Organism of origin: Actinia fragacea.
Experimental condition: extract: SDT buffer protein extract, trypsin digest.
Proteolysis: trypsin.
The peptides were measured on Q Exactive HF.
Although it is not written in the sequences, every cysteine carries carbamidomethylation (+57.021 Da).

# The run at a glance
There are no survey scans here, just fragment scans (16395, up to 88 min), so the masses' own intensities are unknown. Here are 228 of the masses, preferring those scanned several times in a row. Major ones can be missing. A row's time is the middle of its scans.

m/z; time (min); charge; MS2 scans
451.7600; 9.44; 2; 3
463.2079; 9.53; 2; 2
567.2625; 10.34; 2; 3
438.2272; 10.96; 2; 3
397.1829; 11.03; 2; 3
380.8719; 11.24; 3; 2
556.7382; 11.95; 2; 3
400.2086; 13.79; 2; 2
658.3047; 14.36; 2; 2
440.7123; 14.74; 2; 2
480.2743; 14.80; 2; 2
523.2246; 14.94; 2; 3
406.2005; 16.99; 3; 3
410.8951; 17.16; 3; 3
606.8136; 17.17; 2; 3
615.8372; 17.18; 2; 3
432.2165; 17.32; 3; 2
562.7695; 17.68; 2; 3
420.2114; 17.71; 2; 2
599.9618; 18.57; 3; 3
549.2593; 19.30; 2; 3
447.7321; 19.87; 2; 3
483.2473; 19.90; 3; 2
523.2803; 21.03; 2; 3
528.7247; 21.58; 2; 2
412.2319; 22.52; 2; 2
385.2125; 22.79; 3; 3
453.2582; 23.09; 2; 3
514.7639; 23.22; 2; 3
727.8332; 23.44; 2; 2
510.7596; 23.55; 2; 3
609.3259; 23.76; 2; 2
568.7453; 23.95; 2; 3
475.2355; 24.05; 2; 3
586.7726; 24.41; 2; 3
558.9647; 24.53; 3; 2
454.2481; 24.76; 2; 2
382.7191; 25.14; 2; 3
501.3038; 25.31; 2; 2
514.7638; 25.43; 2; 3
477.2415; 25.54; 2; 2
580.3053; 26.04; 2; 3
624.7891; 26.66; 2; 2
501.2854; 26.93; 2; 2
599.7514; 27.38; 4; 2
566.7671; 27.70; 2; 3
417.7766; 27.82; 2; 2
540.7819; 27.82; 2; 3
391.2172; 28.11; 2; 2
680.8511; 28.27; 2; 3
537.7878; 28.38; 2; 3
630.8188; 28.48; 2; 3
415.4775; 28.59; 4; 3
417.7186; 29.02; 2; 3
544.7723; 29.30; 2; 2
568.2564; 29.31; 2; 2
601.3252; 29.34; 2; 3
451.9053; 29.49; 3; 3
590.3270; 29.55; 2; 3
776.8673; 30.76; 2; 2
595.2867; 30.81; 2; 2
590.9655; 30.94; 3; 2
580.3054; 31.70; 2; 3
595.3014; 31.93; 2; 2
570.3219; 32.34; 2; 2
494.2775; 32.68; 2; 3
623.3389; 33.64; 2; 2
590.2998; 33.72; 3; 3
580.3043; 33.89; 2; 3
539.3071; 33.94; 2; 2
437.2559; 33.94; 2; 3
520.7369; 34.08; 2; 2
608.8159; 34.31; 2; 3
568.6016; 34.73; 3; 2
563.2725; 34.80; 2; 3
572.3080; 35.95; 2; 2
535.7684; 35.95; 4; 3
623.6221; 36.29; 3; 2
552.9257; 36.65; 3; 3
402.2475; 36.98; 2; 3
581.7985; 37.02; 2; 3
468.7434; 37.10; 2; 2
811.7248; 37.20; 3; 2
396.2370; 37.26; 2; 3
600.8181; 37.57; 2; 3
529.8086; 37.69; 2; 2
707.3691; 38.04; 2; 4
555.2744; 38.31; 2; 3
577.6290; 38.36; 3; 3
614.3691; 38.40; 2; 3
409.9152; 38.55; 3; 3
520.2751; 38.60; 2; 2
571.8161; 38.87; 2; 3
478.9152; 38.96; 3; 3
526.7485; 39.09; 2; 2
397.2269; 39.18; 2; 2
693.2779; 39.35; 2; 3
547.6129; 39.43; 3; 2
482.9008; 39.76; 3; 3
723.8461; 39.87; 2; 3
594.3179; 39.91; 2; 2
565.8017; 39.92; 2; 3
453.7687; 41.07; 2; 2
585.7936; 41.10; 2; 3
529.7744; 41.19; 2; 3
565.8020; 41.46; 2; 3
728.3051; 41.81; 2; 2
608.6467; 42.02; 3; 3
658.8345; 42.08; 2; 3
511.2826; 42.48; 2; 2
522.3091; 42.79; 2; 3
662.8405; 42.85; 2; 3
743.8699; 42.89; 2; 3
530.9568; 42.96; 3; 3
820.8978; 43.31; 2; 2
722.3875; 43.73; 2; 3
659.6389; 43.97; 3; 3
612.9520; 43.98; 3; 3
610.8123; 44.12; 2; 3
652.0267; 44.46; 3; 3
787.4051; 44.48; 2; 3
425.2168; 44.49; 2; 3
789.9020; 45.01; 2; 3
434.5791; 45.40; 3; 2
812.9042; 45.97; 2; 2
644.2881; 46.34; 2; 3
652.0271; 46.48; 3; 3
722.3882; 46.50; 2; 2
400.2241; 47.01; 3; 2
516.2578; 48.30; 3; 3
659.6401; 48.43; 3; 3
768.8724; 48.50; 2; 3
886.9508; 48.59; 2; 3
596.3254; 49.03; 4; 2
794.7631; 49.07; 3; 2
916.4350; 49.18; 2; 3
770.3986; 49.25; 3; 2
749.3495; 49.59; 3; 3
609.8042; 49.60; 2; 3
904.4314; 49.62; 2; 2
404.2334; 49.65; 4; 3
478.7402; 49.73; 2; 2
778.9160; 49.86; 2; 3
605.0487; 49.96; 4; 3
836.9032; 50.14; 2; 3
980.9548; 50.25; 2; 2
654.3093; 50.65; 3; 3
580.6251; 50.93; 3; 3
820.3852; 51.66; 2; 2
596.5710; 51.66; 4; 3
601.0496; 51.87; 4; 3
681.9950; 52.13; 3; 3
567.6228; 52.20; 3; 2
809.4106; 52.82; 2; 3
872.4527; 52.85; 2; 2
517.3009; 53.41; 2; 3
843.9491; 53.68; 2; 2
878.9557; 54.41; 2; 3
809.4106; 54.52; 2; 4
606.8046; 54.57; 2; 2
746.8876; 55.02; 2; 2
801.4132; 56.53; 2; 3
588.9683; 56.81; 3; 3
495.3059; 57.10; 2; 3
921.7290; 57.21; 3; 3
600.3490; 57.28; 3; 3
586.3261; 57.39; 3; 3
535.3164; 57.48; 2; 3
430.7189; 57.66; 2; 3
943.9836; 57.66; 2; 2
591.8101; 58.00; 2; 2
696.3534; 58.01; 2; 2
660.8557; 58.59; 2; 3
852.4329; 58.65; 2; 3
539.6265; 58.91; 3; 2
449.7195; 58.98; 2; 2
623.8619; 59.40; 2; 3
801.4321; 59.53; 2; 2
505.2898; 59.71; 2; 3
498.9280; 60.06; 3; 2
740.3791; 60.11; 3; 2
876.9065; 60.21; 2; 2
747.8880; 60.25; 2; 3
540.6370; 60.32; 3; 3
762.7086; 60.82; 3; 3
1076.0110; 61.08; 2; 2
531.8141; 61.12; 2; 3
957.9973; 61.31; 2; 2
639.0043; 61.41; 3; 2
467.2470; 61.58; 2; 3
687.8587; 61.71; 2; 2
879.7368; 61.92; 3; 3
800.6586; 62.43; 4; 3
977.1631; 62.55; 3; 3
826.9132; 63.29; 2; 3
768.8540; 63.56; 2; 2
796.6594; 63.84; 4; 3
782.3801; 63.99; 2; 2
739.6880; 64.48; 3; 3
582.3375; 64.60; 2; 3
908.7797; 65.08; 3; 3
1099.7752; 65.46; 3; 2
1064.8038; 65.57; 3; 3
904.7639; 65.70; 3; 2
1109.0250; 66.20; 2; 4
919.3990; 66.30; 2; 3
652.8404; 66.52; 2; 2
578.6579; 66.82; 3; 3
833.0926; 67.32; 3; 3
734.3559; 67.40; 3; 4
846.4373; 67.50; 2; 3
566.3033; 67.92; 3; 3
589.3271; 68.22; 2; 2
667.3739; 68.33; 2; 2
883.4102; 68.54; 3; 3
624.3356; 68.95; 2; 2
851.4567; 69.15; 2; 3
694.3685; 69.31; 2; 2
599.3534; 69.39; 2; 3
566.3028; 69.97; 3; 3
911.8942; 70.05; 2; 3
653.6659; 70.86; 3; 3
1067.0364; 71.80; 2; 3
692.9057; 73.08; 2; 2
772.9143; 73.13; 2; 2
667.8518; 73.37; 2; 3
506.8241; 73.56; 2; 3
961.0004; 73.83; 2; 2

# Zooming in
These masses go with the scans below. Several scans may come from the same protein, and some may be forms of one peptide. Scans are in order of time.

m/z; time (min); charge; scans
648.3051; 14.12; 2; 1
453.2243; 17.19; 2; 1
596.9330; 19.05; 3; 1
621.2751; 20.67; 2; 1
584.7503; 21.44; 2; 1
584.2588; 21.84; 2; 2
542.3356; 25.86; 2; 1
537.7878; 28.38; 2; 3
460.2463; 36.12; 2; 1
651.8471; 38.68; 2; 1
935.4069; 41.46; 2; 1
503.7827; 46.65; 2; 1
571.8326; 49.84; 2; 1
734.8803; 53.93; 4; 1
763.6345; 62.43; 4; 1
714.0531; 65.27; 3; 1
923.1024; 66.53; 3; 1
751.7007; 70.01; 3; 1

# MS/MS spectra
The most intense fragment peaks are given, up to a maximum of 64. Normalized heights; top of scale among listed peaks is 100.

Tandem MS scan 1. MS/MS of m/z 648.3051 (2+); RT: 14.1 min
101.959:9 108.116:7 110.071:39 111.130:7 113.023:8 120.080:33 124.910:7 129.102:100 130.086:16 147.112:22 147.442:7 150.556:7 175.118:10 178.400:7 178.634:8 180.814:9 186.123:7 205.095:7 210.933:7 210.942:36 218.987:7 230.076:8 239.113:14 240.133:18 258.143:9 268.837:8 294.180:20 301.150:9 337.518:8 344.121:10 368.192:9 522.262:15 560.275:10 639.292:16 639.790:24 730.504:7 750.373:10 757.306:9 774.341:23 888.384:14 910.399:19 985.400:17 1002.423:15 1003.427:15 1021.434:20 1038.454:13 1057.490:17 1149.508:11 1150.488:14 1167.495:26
Best match: KEQCLDNNFK
How sure: confident
Alternative assignments: n/a
Source protein: Integumentary mucin C.1-like (LOC116298803, A0A6P8IC48, Actinia tenebrosa)
What each peak is:
  147.11 y1
  294.18 y2
  522.26 y4
  750.37 y6
  910.40 y7
  1038.45 y8
  1167.50 y9
  258.14 b2
  774.34 b6
  888.38 b7
  1002.42 b8
  1149.51 b9
  129.10 y1-H2O
  130.09 y1-NH3
  1021.43 y8-NH3
  1150.49 y9-NH3
  240.13 b2-H2O
  368.19 b3-H2O
  757.31 b6-NH3
  985.40 b8-NH3
  639.29 precursor-H2O++
  639.79 precursor-NH3++
  230.08 int DN
  120.08 imm. F
  1003.43 b8 13C

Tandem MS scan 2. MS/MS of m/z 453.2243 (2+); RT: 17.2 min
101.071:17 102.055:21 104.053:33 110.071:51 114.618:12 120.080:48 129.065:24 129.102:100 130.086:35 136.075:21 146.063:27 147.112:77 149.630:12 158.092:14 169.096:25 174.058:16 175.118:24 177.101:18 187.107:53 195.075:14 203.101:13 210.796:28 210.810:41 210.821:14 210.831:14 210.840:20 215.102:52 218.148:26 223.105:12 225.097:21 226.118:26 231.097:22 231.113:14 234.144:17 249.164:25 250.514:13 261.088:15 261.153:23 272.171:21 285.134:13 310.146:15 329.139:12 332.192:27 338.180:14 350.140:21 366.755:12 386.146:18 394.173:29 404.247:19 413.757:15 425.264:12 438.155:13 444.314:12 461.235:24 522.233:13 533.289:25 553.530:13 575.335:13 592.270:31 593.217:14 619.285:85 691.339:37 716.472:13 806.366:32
Best match: VDVMEANK
How sure: confident
Alternative assignments: n/a
Source protein: Uncharacterized protein LOC116306472 isoform X1 (LOC116306472, A0A6P8J2W0, Actinia tenebrosa)
What each peak is:
  147.11 y1
  261.15 y2
  332.19 y3
  461.24 y4
  592.27 y5
  691.34 y6
  806.37 y7
  215.10 b2
  129.10 y1-H2O
  130.09 y1-NH3
  187.11 a2
  102.06 imm. E
  104.05 imm. M

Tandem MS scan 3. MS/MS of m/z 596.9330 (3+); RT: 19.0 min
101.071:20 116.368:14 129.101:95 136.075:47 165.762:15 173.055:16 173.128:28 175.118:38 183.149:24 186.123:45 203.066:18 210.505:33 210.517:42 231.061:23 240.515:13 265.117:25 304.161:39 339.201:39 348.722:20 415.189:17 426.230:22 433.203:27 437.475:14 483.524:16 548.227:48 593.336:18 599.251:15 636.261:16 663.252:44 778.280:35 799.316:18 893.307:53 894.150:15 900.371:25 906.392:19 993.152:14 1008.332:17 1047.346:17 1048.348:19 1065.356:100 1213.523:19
Best match: GKPIQSIGDDDDDEER
How sure: confident
Alternative assignments: n/a
Source protein: Band 4.1-like protein 1 (LOC116288924, A0A6P8HGD4, Actinia tenebrosa)
What each peak is:
  175.12 y1
  304.16 y2
  433.20 y3
  548.23 y4
  663.25 y5
  778.28 y6
  893.31 y7
  1008.33 y8
  1065.36 y9
  186.12 b2
  415.19 y3-H2O
  1047.35 y9-H2O
  593.34 b6-H2O
  799.32 b15-NH3++
  173.06 int GD
  203.07 int DD-CO
  231.06 int DD
  339.20 int PIQ
  426.23 int PIQS
  101.07 imm. Q
  1048.35 y9-H2O 13C

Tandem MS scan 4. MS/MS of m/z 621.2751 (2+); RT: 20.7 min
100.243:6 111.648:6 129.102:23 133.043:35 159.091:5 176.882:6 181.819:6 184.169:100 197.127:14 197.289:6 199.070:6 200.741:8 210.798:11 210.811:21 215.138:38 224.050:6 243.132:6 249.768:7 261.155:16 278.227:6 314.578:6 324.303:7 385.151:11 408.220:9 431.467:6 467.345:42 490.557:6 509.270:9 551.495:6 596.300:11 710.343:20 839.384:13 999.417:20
Best match: ELCENSTFNK
How sure: confident
Alternative assignments: n/a
Source protein: Integumentary mucin C.1-like (LOC116298803, A0A6P8IC48, Actinia tenebrosa)
What each peak is:
  261.16 y2
  408.22 y3
  509.27 y4
  596.30 y5
  710.34 y6
  839.38 y7
  999.42 y8
  243.13 b2
  129.10 y1-H2O
  385.15 b3-H2O
  215.14 a2
  133.04 imm. C(cam)

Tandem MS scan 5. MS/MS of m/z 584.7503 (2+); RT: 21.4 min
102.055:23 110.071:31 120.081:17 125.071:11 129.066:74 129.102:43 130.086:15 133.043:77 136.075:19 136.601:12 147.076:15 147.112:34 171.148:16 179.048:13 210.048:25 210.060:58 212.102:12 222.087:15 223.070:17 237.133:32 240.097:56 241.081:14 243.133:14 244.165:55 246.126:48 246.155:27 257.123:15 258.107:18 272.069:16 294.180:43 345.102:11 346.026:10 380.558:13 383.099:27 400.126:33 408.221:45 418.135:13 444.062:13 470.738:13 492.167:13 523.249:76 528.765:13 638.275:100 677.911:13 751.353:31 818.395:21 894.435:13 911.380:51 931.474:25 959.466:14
Best match: EQCLDN(deam)NFK
How sure: fairly confident
Alternative assignments: EQCLDNN(deam)FK - doubtful
Too few site-determining ions to place the modification firmly.
Source protein: Integumentary mucin C.1-like (LOC116298803, A0A6P8IC48, Actinia tenebrosa)
What each peak is (first sequence):
  147.11 y1
  294.18 y2
  408.22 y3
  523.25 y4
  638.28 y5
  751.35 y6
  911.38 y7
  258.11 b2
  418.14 b3
  129.10 y1-H2O
  130.09 y1-NH3
  240.10 b2-H2O
  241.08 b2-NH3
  400.13 b3-H2O
  102.06 a1
  345.10 int DN(deam)N
  492.17 int DN(deam)NF
  120.08 imm. F
  133.04 imm. C(cam)

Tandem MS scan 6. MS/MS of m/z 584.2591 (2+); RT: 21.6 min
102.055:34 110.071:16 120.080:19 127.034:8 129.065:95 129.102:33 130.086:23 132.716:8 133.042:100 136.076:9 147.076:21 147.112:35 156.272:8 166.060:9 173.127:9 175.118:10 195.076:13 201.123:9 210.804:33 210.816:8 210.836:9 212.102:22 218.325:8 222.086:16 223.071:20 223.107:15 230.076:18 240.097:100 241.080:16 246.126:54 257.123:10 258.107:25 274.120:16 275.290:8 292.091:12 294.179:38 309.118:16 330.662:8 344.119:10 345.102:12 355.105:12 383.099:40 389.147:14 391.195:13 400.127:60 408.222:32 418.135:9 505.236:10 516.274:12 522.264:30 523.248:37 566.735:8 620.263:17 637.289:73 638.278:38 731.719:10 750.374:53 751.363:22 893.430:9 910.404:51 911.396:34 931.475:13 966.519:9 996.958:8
Compared with scan 5, the neutral mass is about 0.98 Da lighter. Recurring here: that scan's b2, b3, y1, y2 and y3. Moved by the same mass: that scan's y4 to 522.26, y5 to 637.29, y6 to 750.37, y7 to 910.40.
Best match: EQCLDNNFK
How sure: confident
Alternative assignments: n/a
Source protein: Integumentary mucin C.1-like (LOC116298803, A0A6P8IC48, Actinia tenebrosa)
What each peak is:
  147.11 y1
  294.18 y2
  408.22 y3
  522.26 y4
  637.29 y5
  750.37 y6
  910.40 y7
  258.11 b2
  418.14 b3
  129.10 y1-H2O
  130.09 y1-NH3
  391.20 y3-NH3
  505.24 y4-NH3
  620.26 y5-NH3
  240.10 b2-H2O
  241.08 b2-NH3
  400.13 b3-H2O
  102.06 a1
  230.08 int DN
  246.13 int CL-CO
  274.12 int CL
  344.12 int DNN
  389.15 int CLD
  120.08 imm. F
  133.04 imm. C(cam)

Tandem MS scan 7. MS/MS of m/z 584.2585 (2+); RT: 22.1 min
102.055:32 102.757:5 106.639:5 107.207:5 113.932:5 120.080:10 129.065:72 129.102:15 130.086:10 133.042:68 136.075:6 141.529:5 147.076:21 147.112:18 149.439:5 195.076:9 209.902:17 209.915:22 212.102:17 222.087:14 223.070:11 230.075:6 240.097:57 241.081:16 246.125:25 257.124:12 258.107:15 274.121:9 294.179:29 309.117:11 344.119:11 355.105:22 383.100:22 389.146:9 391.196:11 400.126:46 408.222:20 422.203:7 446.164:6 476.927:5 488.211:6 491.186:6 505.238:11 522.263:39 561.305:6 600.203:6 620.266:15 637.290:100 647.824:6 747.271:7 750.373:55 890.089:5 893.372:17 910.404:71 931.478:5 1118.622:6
Same precursor as scan 6. Shared peaks include scan 6's b2, y1, y2, y3, y4, y5, y6 and y7.
Best match: EQCLDNNFK
How sure: confident
Alternative assignments: n/a
Source protein: Integumentary mucin C.1-like (LOC116298803, A0A6P8IC48, Actinia tenebrosa)
What each peak is:
  147.11 y1
  294.18 y2
  408.22 y3
  522.26 y4
  637.29 y5
  750.37 y6
  910.40 y7
  258.11 b2
  129.10 y1-H2O
  130.09 y1-NH3
  391.20 y3-NH3
  505.24 y4-NH3
  620.27 y5-NH3
  893.37 y7-NH3
  240.10 b2-H2O
  241.08 b2-NH3
  400.13 b3-H2O
  102.06 a1
  230.08 int DN
  246.13 int CL-CO
  274.12 int CL
  344.12 int DNN
  389.15 int CLD
  491.19 int DNNF
  120.08 imm. F
  133.04 imm. C(cam)

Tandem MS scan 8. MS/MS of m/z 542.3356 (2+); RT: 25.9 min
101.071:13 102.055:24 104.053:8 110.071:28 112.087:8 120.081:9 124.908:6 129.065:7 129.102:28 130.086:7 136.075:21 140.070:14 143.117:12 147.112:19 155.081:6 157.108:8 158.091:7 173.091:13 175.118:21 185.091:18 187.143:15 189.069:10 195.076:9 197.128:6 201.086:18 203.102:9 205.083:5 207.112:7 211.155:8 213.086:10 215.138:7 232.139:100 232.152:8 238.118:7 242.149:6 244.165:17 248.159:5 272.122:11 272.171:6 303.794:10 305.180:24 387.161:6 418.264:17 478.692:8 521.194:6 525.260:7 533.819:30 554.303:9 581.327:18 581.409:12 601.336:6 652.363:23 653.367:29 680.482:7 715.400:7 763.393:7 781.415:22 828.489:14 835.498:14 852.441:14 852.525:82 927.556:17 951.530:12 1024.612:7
Best match: RVILVVGDGR
How sure: confident
Alternative assignments: n/a
Source protein: Protein-L-isoaspartate(D-aspartate) O-methyltransferase (LOC116289658, A0A6P8HIQ0, Actinia tenebrosa)
What each peak is:
  175.12 y1
  232.14 y2
  715.40 y7
  828.49 y8
  927.56 y9
  581.41 b5
  680.48 b6
  852.53 b8
  157.11 y1-H2O
  158.09 y1-NH3
  387.16 y4-NH3
  835.50 b8-NH3
  533.82 precursor-NH3++
  272.12 int VGD
  112.09 imm. R-NH3
Likely interfering peptide: ETAEAYLGTK, 2+, precursor 541.77. Ions: y1 147.11, y2 248.16, y3 305.18, y4 418.26, y5 581.33, y6 652.36, y8 852.44

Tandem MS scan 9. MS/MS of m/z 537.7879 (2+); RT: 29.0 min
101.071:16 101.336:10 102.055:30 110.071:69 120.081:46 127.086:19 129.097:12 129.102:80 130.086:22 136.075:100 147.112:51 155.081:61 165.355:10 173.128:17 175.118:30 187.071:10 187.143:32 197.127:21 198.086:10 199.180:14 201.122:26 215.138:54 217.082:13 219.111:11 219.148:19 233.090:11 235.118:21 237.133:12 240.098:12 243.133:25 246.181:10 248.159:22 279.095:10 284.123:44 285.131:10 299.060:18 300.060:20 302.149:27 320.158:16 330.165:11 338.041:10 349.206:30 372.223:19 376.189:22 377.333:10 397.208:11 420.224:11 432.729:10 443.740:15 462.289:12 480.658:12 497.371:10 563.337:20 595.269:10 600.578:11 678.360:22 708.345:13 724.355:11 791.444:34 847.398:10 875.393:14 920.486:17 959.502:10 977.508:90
Best match: PGELDTLTTK
How sure: confident
Alternative assignments: n/a
Source protein: Band 4.1-like protein 1 (LOC116288924, A0A6P8HGD4, Actinia tenebrosa)
What each peak is:
  147.11 y1
  248.16 y2
  349.21 y3
  462.29 y4
  563.34 y5
  678.36 y6
  791.44 y7
  920.49 y8
  977.51 y9
  155.08 b2
  284.12 b3
  397.21 b4
  129.10 y1-H2O
  130.09 y1-NH3
  959.50 y9-H2O
  595.27 b6-H2O
  708.35 b7-H2O
  127.09 a2
  330.17 int LDT
  102.06 imm. E

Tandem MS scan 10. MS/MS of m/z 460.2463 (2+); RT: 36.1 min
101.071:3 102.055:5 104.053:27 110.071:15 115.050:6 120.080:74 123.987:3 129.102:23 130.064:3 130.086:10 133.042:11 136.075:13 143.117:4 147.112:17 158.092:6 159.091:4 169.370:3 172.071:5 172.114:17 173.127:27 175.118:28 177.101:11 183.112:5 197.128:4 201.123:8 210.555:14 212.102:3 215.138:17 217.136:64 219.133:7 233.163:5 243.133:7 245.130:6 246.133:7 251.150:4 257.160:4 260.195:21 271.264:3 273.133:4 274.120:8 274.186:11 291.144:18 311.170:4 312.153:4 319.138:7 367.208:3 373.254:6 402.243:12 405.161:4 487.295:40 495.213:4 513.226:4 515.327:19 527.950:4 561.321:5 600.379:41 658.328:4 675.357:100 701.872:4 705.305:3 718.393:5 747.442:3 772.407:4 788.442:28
Best match: MLCLQVR
How sure: confident
Alternative assignments: n/a
Source protein: Band 4.1-like protein 1 (LOC116288924, A0A6P8HGD4, Actinia tenebrosa)
What each peak is:
  175.12 y1
  274.19 y2
  402.24 y3
  515.33 y4
  675.36 y5
  788.44 y6
  245.13 b2
  405.16 b3
  158.09 y1-NH3
  257.16 y2-NH3
  658.33 y5-NH3
  217.14 a2
  101.07 imm. Q
  104.05 imm. M
  133.04 imm. C(cam)

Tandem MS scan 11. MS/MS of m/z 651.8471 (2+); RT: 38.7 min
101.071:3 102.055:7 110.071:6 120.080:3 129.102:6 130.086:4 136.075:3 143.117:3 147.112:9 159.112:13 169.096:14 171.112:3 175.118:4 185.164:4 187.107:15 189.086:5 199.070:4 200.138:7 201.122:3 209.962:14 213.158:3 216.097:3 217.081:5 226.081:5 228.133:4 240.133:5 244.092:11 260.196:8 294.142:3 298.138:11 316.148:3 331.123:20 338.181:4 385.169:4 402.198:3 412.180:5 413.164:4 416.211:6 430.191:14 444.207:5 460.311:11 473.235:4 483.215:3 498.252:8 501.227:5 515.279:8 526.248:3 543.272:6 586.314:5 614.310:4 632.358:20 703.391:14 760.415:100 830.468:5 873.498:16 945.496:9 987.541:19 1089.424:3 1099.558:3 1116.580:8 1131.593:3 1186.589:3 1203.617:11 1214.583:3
Best match: VSENIGAGDSLLK
How sure: confident
Alternative assignments: n/a
Source protein: Protein LZIC-like (LOC116291430, A0A6P8HHN3, Actinia tenebrosa)
What each peak is:
  147.11 y1
  260.20 y2
  460.31 y4
  632.36 y6
  703.39 y7
  760.42 y8
  873.50 y9
  987.54 y10
  1116.58 y11
  1203.62 y12
  187.11 b2
  316.15 b3
  430.19 b4
  543.27 b5
  129.10 y1-H2O
  130.09 y1-NH3
  1099.56 y11-NH3
  1186.59 y12-NH3
  169.10 b2-H2O
  298.14 b3-H2O
  412.18 b4-H2O
  413.16 b4-NH3
  526.25 b5-NH3
  159.11 a2
  402.20 a4
  515.28 a5
  143.12 int IG-CO
  171.11 int IG
  189.09 int SE-CO
  199.07 int SE-H2O
  200.14 int NI-CO
  201.12 int SL
  216.10 int EN-CO
  217.08 int SE
  226.08 int EN-H2O
  228.13 int NI
  244.09 int EN
  331.12 int SEN
  444.21 int SENI
  102.06 imm. E

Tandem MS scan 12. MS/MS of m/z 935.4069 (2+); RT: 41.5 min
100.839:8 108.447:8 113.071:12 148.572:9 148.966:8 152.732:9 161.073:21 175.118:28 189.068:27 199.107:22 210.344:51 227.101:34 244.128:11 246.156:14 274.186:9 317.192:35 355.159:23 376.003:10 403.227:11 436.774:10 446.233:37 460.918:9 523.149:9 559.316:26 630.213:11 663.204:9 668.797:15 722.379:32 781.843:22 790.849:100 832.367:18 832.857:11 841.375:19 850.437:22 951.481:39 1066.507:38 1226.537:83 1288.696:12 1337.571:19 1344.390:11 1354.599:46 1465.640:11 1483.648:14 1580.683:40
Best match: GMTPEQCDTQYLEAAR
How sure: confident
Alternative assignments: n/a
Source protein: Band 4.1-like protein 1 (LOC116288924, A0A6P8HGD4, Actinia tenebrosa)
What each peak is:
  175.12 y1
  246.16 y2
  317.19 y3
  446.23 y4
  559.32 y5
  722.38 y6
  850.44 y7
  951.48 y8
  1066.51 y9
  1226.54 y10
  1354.60 y11
  1483.65 y12
  1580.68 y13
  790.85 y13++
  841.38 y14++
  189.07 b2
  1337.57 y11-NH3
  668.80 y11-H2O++
  1465.64 y12-H2O
  781.84 y13-H2O++
  832.37 y14-H2O++
  832.86 y14-NH3++
  161.07 a2
  199.11 int TP
  227.10 int PE
  355.16 int PEQ
  630.21 int PEQCD

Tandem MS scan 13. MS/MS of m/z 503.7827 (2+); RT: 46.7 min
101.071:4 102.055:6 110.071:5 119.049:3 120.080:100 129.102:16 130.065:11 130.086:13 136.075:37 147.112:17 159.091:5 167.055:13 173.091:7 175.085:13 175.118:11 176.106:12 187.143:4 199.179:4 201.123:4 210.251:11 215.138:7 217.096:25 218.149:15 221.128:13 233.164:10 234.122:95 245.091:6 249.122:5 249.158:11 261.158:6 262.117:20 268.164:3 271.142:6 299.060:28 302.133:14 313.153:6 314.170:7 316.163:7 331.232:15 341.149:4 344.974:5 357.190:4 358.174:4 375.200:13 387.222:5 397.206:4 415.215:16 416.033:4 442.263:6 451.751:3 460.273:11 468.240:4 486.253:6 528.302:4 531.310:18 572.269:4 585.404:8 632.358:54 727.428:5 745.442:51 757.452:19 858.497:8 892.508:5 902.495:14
Best match: NFLTAELAK
How sure: confident
Alternative assignments: n/a
Source protein: Band 4.1-like protein 1 (LOC116288924, A0A6P8HGD4, Actinia tenebrosa)
What each peak is:
  147.11 y1
  218.15 y2
  331.23 y3
  460.27 y4
  531.31 y5
  632.36 y6
  745.44 y7
  892.51 y8
  262.12 b2
  375.20 b3
  129.10 y1-H2O
  130.09 y1-NH3
  201.12 y2-NH3
  442.26 y4-H2O
  727.43 y7-H2O
  245.09 b2-NH3
  357.19 b3-H2O
  358.17 b3-NH3
  234.12 a2
  173.09 int TA
  187.14 int LT-CO
  215.14 int LT
  233.16 int FL-CO
  261.16 int FL
  302.13 int TAE
  314.17 int AEL
  415.22 int LTAE
  102.06 imm. E
  120.08 imm. F

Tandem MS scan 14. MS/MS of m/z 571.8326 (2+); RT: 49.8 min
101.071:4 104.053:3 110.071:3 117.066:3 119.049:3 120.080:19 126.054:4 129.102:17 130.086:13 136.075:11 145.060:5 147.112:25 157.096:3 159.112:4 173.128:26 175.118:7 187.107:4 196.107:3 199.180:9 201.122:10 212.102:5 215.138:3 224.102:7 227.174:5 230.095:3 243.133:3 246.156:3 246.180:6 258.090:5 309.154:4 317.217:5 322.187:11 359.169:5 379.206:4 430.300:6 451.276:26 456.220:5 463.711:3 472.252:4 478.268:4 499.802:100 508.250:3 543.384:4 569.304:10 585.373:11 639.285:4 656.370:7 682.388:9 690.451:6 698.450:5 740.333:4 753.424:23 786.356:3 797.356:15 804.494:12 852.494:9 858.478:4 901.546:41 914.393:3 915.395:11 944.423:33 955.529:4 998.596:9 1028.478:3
Best match: GSPPNFILAVK
How sure: confident
Alternative assignments: n/a
Source protein: Band 4.1-like protein 1 (LOC116288924, A0A6P8HGD4, Actinia tenebrosa)
What each peak is:
  147.11 y1
  246.18 y2
  317.22 y3
  430.30 y4
  543.38 y5
  690.45 y6
  804.49 y7
  901.55 y8
  451.28 y8++
  998.60 y9
  499.80 y9++
  145.06 b2
  129.10 y1-H2O
  130.09 y1-NH3
  224.10 b3-H2O
  117.07 a2
  199.18 int IL-CO
  212.10 int PN
  227.17 int IL
  309.15 int PPN
  359.17 int PNF
  456.22 int PPNF
  472.25 int PNFI
  569.30 int PPNFI
  656.37 int PNFILA
  682.39 int PPNFIL
  120.08 imm. F
Likely interfering peptide: TVFGTMEFGR, 2+, precursor 572.78. Ions: y1 175.12, b2 201.12, y3 379.21, y4 508.25, y5 639.29, y6 740.33, y7 797.36, y8 944.42

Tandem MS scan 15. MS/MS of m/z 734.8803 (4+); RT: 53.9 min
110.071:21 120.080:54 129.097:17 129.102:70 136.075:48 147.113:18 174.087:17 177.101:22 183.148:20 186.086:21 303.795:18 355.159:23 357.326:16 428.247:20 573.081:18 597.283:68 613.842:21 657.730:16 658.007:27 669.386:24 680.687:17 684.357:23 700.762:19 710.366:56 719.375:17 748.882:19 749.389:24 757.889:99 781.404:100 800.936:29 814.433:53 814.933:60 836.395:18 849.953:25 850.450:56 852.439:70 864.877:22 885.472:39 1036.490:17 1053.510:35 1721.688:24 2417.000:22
Best match: KLGEQLKPQESEFLAANSNAALSSFEK
How sure: confident
Alternative assignments: n/a
Source protein: Protein LZIC-like (LOC116291430, A0A6P8HHN3, Actinia tenebrosa)
What each peak is:
  147.11 y1
  597.28 y5
  710.37 y6
  781.40 y7
  852.44 y8
  1053.51 y10
  428.25 b4
  669.39 b6
  684.36 b12++
  757.89 b13++
  814.43 b14++
  849.95 b15++
  885.47 b16++
  129.10 y1-H2O
  1036.49 y10-NH3
  748.88 b13-H2O++
  186.09 int AN
  355.16 int PQE
  120.08 imm. F
  749.39 b13-H2O++ 13C
  814.93 b14++ 13C

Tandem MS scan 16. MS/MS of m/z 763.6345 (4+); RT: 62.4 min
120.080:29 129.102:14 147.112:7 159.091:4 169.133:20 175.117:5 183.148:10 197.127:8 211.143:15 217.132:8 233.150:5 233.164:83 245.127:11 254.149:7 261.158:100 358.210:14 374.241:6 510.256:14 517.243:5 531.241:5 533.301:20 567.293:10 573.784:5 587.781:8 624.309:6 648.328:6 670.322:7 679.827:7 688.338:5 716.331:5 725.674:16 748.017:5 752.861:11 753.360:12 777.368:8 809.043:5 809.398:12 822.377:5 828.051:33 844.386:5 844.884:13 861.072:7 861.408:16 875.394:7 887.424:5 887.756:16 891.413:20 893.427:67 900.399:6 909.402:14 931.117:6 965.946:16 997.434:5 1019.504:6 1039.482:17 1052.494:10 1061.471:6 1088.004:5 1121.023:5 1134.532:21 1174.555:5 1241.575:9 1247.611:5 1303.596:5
Best match: LFIPVGPSHGDQWLEQIDKNEDGSITR
How sure: confident
Alternative assignments: n/a
Source protein: Protein-L-isoaspartate(D-aspartate) O-methyltransferase (LOC116289658, A0A6P8HIQ0, Actinia tenebrosa)
What each peak is:
  175.12 y1
  533.30 y5
  648.33 y6
  777.37 y7
  891.41 y8
  1019.50 y9
  510.26 y9++
  1134.53 y10
  1247.61 y11
  624.31 y11++
  688.34 y12++
  752.86 y13++
  809.40 y14++
  1052.49 y18++
  1121.02 y19++
  809.04 y21+++
  1241.58 y22++
  828.05 y22+++
  861.07 y23+++
  893.43 y24+++
  670.32 y24++++
  931.12 y25+++
  261.16 b2
  374.24 b3
  679.83 y12-NH3++
  233.16 a2
  169.13 int PV-CO
  183.15 int IP-CO
  197.13 int PV
  211.14 int IP
  254.15 int PVG
  358.21 int FIP
  120.08 imm. F
  159.09 imm. W
  753.36 y13++ 13C
  861.41 y23+++ 13C

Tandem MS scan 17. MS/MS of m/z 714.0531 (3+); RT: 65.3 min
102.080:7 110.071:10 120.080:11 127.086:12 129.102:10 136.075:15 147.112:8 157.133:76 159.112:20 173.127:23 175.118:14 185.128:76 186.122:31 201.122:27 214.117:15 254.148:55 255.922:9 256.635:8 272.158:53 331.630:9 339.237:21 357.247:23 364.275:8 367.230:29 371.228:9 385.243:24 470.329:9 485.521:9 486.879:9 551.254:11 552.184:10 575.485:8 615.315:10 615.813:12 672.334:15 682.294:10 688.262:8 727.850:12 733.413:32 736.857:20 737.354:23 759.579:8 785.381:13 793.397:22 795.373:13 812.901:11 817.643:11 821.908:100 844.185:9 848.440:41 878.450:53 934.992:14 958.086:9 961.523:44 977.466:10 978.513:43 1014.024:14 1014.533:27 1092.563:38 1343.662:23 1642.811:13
Best match: IASLIGLEGGHMIDSSLGTLR
How sure: confident
Alternative assignments: n/a
Source protein: Dipeptidase (LOC116300606, A0A6P8IF70, Actinia tenebrosa)
What each peak is:
  175.12 y1
  733.41 y7
  848.44 y8
  961.52 y9
  1092.56 y10
  615.32 y11++
  1343.66 y13
  672.33 y13++
  736.86 y14++
  793.40 y15++
  1642.81 y16
  821.91 y16++
  878.45 y17++
  934.99 y18++
  978.51 y19++
  1014.02 y20++
  185.13 b2
  272.16 b3
  385.24 b4
  186.12 y3-H2O++
  727.85 y14-H2O++
  812.90 y16-H2O++
  254.15 b3-H2O
  367.23 b4-H2O
  157.13 a2
  357.25 a4
  173.13 int SL-CO
  201.12 int SL
  371.23 int SLIG
  110.07 imm. H
  615.81 y11++ 13C
  737.35 y14++ 13C
  1014.53 y20++ 13C

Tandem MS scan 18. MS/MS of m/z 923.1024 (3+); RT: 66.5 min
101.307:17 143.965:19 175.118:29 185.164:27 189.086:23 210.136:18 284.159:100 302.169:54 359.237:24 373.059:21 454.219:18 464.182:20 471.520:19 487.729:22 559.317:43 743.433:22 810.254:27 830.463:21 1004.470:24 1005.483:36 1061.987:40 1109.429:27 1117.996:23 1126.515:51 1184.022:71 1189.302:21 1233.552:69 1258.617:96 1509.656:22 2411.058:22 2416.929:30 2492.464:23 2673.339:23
Best match: TSLVDEDGNVIATGDPDTDSAIAEAIR with a sodium ion in place of a proton (+21.982 Da) (unlocalised)
How sure: tentative
Alternative assignments: n/a
Source protein: Band 4.1-like protein 1 (LOC116288924, A0A6P8HGD4, Actinia tenebrosa), if the peptide is right
What each peak is:
  175.12 y1
  359.24 y3
  559.32 y5
  743.43 y7
  830.46 y8
  1258.62 y12
  1004.47 y20++
  1061.99 y21++
  1126.52 y22++
  1184.02 y23++
  1233.55 y24++
  189.09 b2
  302.17 b3
  1509.66 b15
  1118.00 y22-NH3++
  284.16 b3-H2O

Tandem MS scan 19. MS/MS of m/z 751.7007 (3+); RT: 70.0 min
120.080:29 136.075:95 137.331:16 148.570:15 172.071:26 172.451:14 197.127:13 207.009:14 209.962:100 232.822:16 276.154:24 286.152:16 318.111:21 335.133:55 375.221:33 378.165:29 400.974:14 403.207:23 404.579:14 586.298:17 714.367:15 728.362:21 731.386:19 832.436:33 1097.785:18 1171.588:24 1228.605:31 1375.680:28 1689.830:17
Best match: GNYLEGMIFGPNQTNELVEK
How sure: fairly confident
Alternative assignments: n/a
Source protein: Band 4.1-like protein 1 (LOC116288924, A0A6P8HGD4, Actinia tenebrosa)
What each peak is:
  276.15 y2
  375.22 y3
  731.39 y6
  832.44 y7
  1171.59 y10
  586.30 y10++
  1228.61 y11
  1375.68 y12
  172.07 b2
  335.13 b3
  714.37 y6-NH3
  318.11 int EGM
  120.08 imm. F
  136.08 imm. Y

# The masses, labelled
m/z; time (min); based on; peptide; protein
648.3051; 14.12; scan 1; KEQCLDNNFK; Integumentary mucin C.1-like (A0A6P8IC48)
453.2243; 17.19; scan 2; VDVMEANK; Uncharacterized protein LOC116306472 isoform X1 (A0A6P8J2W0)
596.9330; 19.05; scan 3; GKPIQSIGDDDDDEER; Band 4.1-like protein 1 (A0A6P8HGD4)
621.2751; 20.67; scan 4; ELCENSTFNK; Integumentary mucin C.1-like (A0A6P8IC48)
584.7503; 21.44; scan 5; EQCLDN(deam)NFK (site uncertain); Integumentary mucin C.1-like (A0A6P8IC48)
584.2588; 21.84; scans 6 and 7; EQCLDNNFK; Integumentary mucin C.1-like (A0A6P8IC48)
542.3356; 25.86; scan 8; RVILVVGDGR; Protein-L-isoaspartate(D-aspartate) O-methyltransferase (A0A6P8HIQ0)
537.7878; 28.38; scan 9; PGELDTLTTK; Band 4.1-like protein 1 (A0A6P8HGD4)
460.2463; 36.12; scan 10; MLCLQVR; Band 4.1-like protein 1 (A0A6P8HGD4)
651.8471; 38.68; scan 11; VSENIGAGDSLLK; Protein LZIC-like (A0A6P8HHN3)
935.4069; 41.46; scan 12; GMTPEQCDTQYLEAAR; Band 4.1-like protein 1 (A0A6P8HGD4)
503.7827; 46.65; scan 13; NFLTAELAK; Band 4.1-like protein 1 (A0A6P8HGD4)
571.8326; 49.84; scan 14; GSPPNFILAVK; Band 4.1-like protein 1 (A0A6P8HGD4)
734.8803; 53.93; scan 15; KLGEQLKPQESEFLAANSNAALSSFEK; Protein LZIC-like (A0A6P8HHN3)
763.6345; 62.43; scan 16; LFIPVGPSHGDQWLEQIDKNEDGSITR; Protein-L-isoaspartate(D-aspartate) O-methyltransferase (A0A6P8HIQ0)
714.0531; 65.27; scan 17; IASLIGLEGGHMIDSSLGTLR; Dipeptidase (A0A6P8IF70)
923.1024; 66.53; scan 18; TSLVDEDGNVIATGDPDTDSAIAEAIR, carrying a sodium ion in place of a proton (+21.982 Da) at an undetermined site (only a guess); Band 4.1-like protein 1 (A0A6P8HGD4), if the peptide is right
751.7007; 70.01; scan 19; GNYLEGMIFGPNQTNELVEK; Band 4.1-like protein 1 (A0A6P8HGD4)

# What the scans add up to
- Scans 1, 4, 5, 6 and 7: 3 peptides of Integumentary mucin C.1-like (LOC116298803, A0A6P8IC48, Actinia tenebrosa). These scans cover residues 47-56 and 99-108 of its 184 residues.
- Scans 3, 9, 10, 12, 13, 14 and 19: 7 peptides of Band 4.1-like protein 1 (LOC116288924, A0A6P8HGD4, Actinia tenebrosa). These scans cover residues 39-47, 95-105, 122-128, 165-184, 194-209, 271-280 and 605-620 of its 938 residues. Scan 18 may belong here too.
- Scans 8 and 16: 2 peptides of Protein-L-isoaspartate(D-aspartate) O-methyltransferase (LOC116289658, A0A6P8HIQ0, Actinia tenebrosa). These scans cover residues 209-218 and 253-279 of its 300 residues.
- Scans 11 and 15: 2 peptides of Protein LZIC-like (LOC116291430, A0A6P8HHN3, Actinia tenebrosa). These scans cover residues 140-179 of its 190 residues.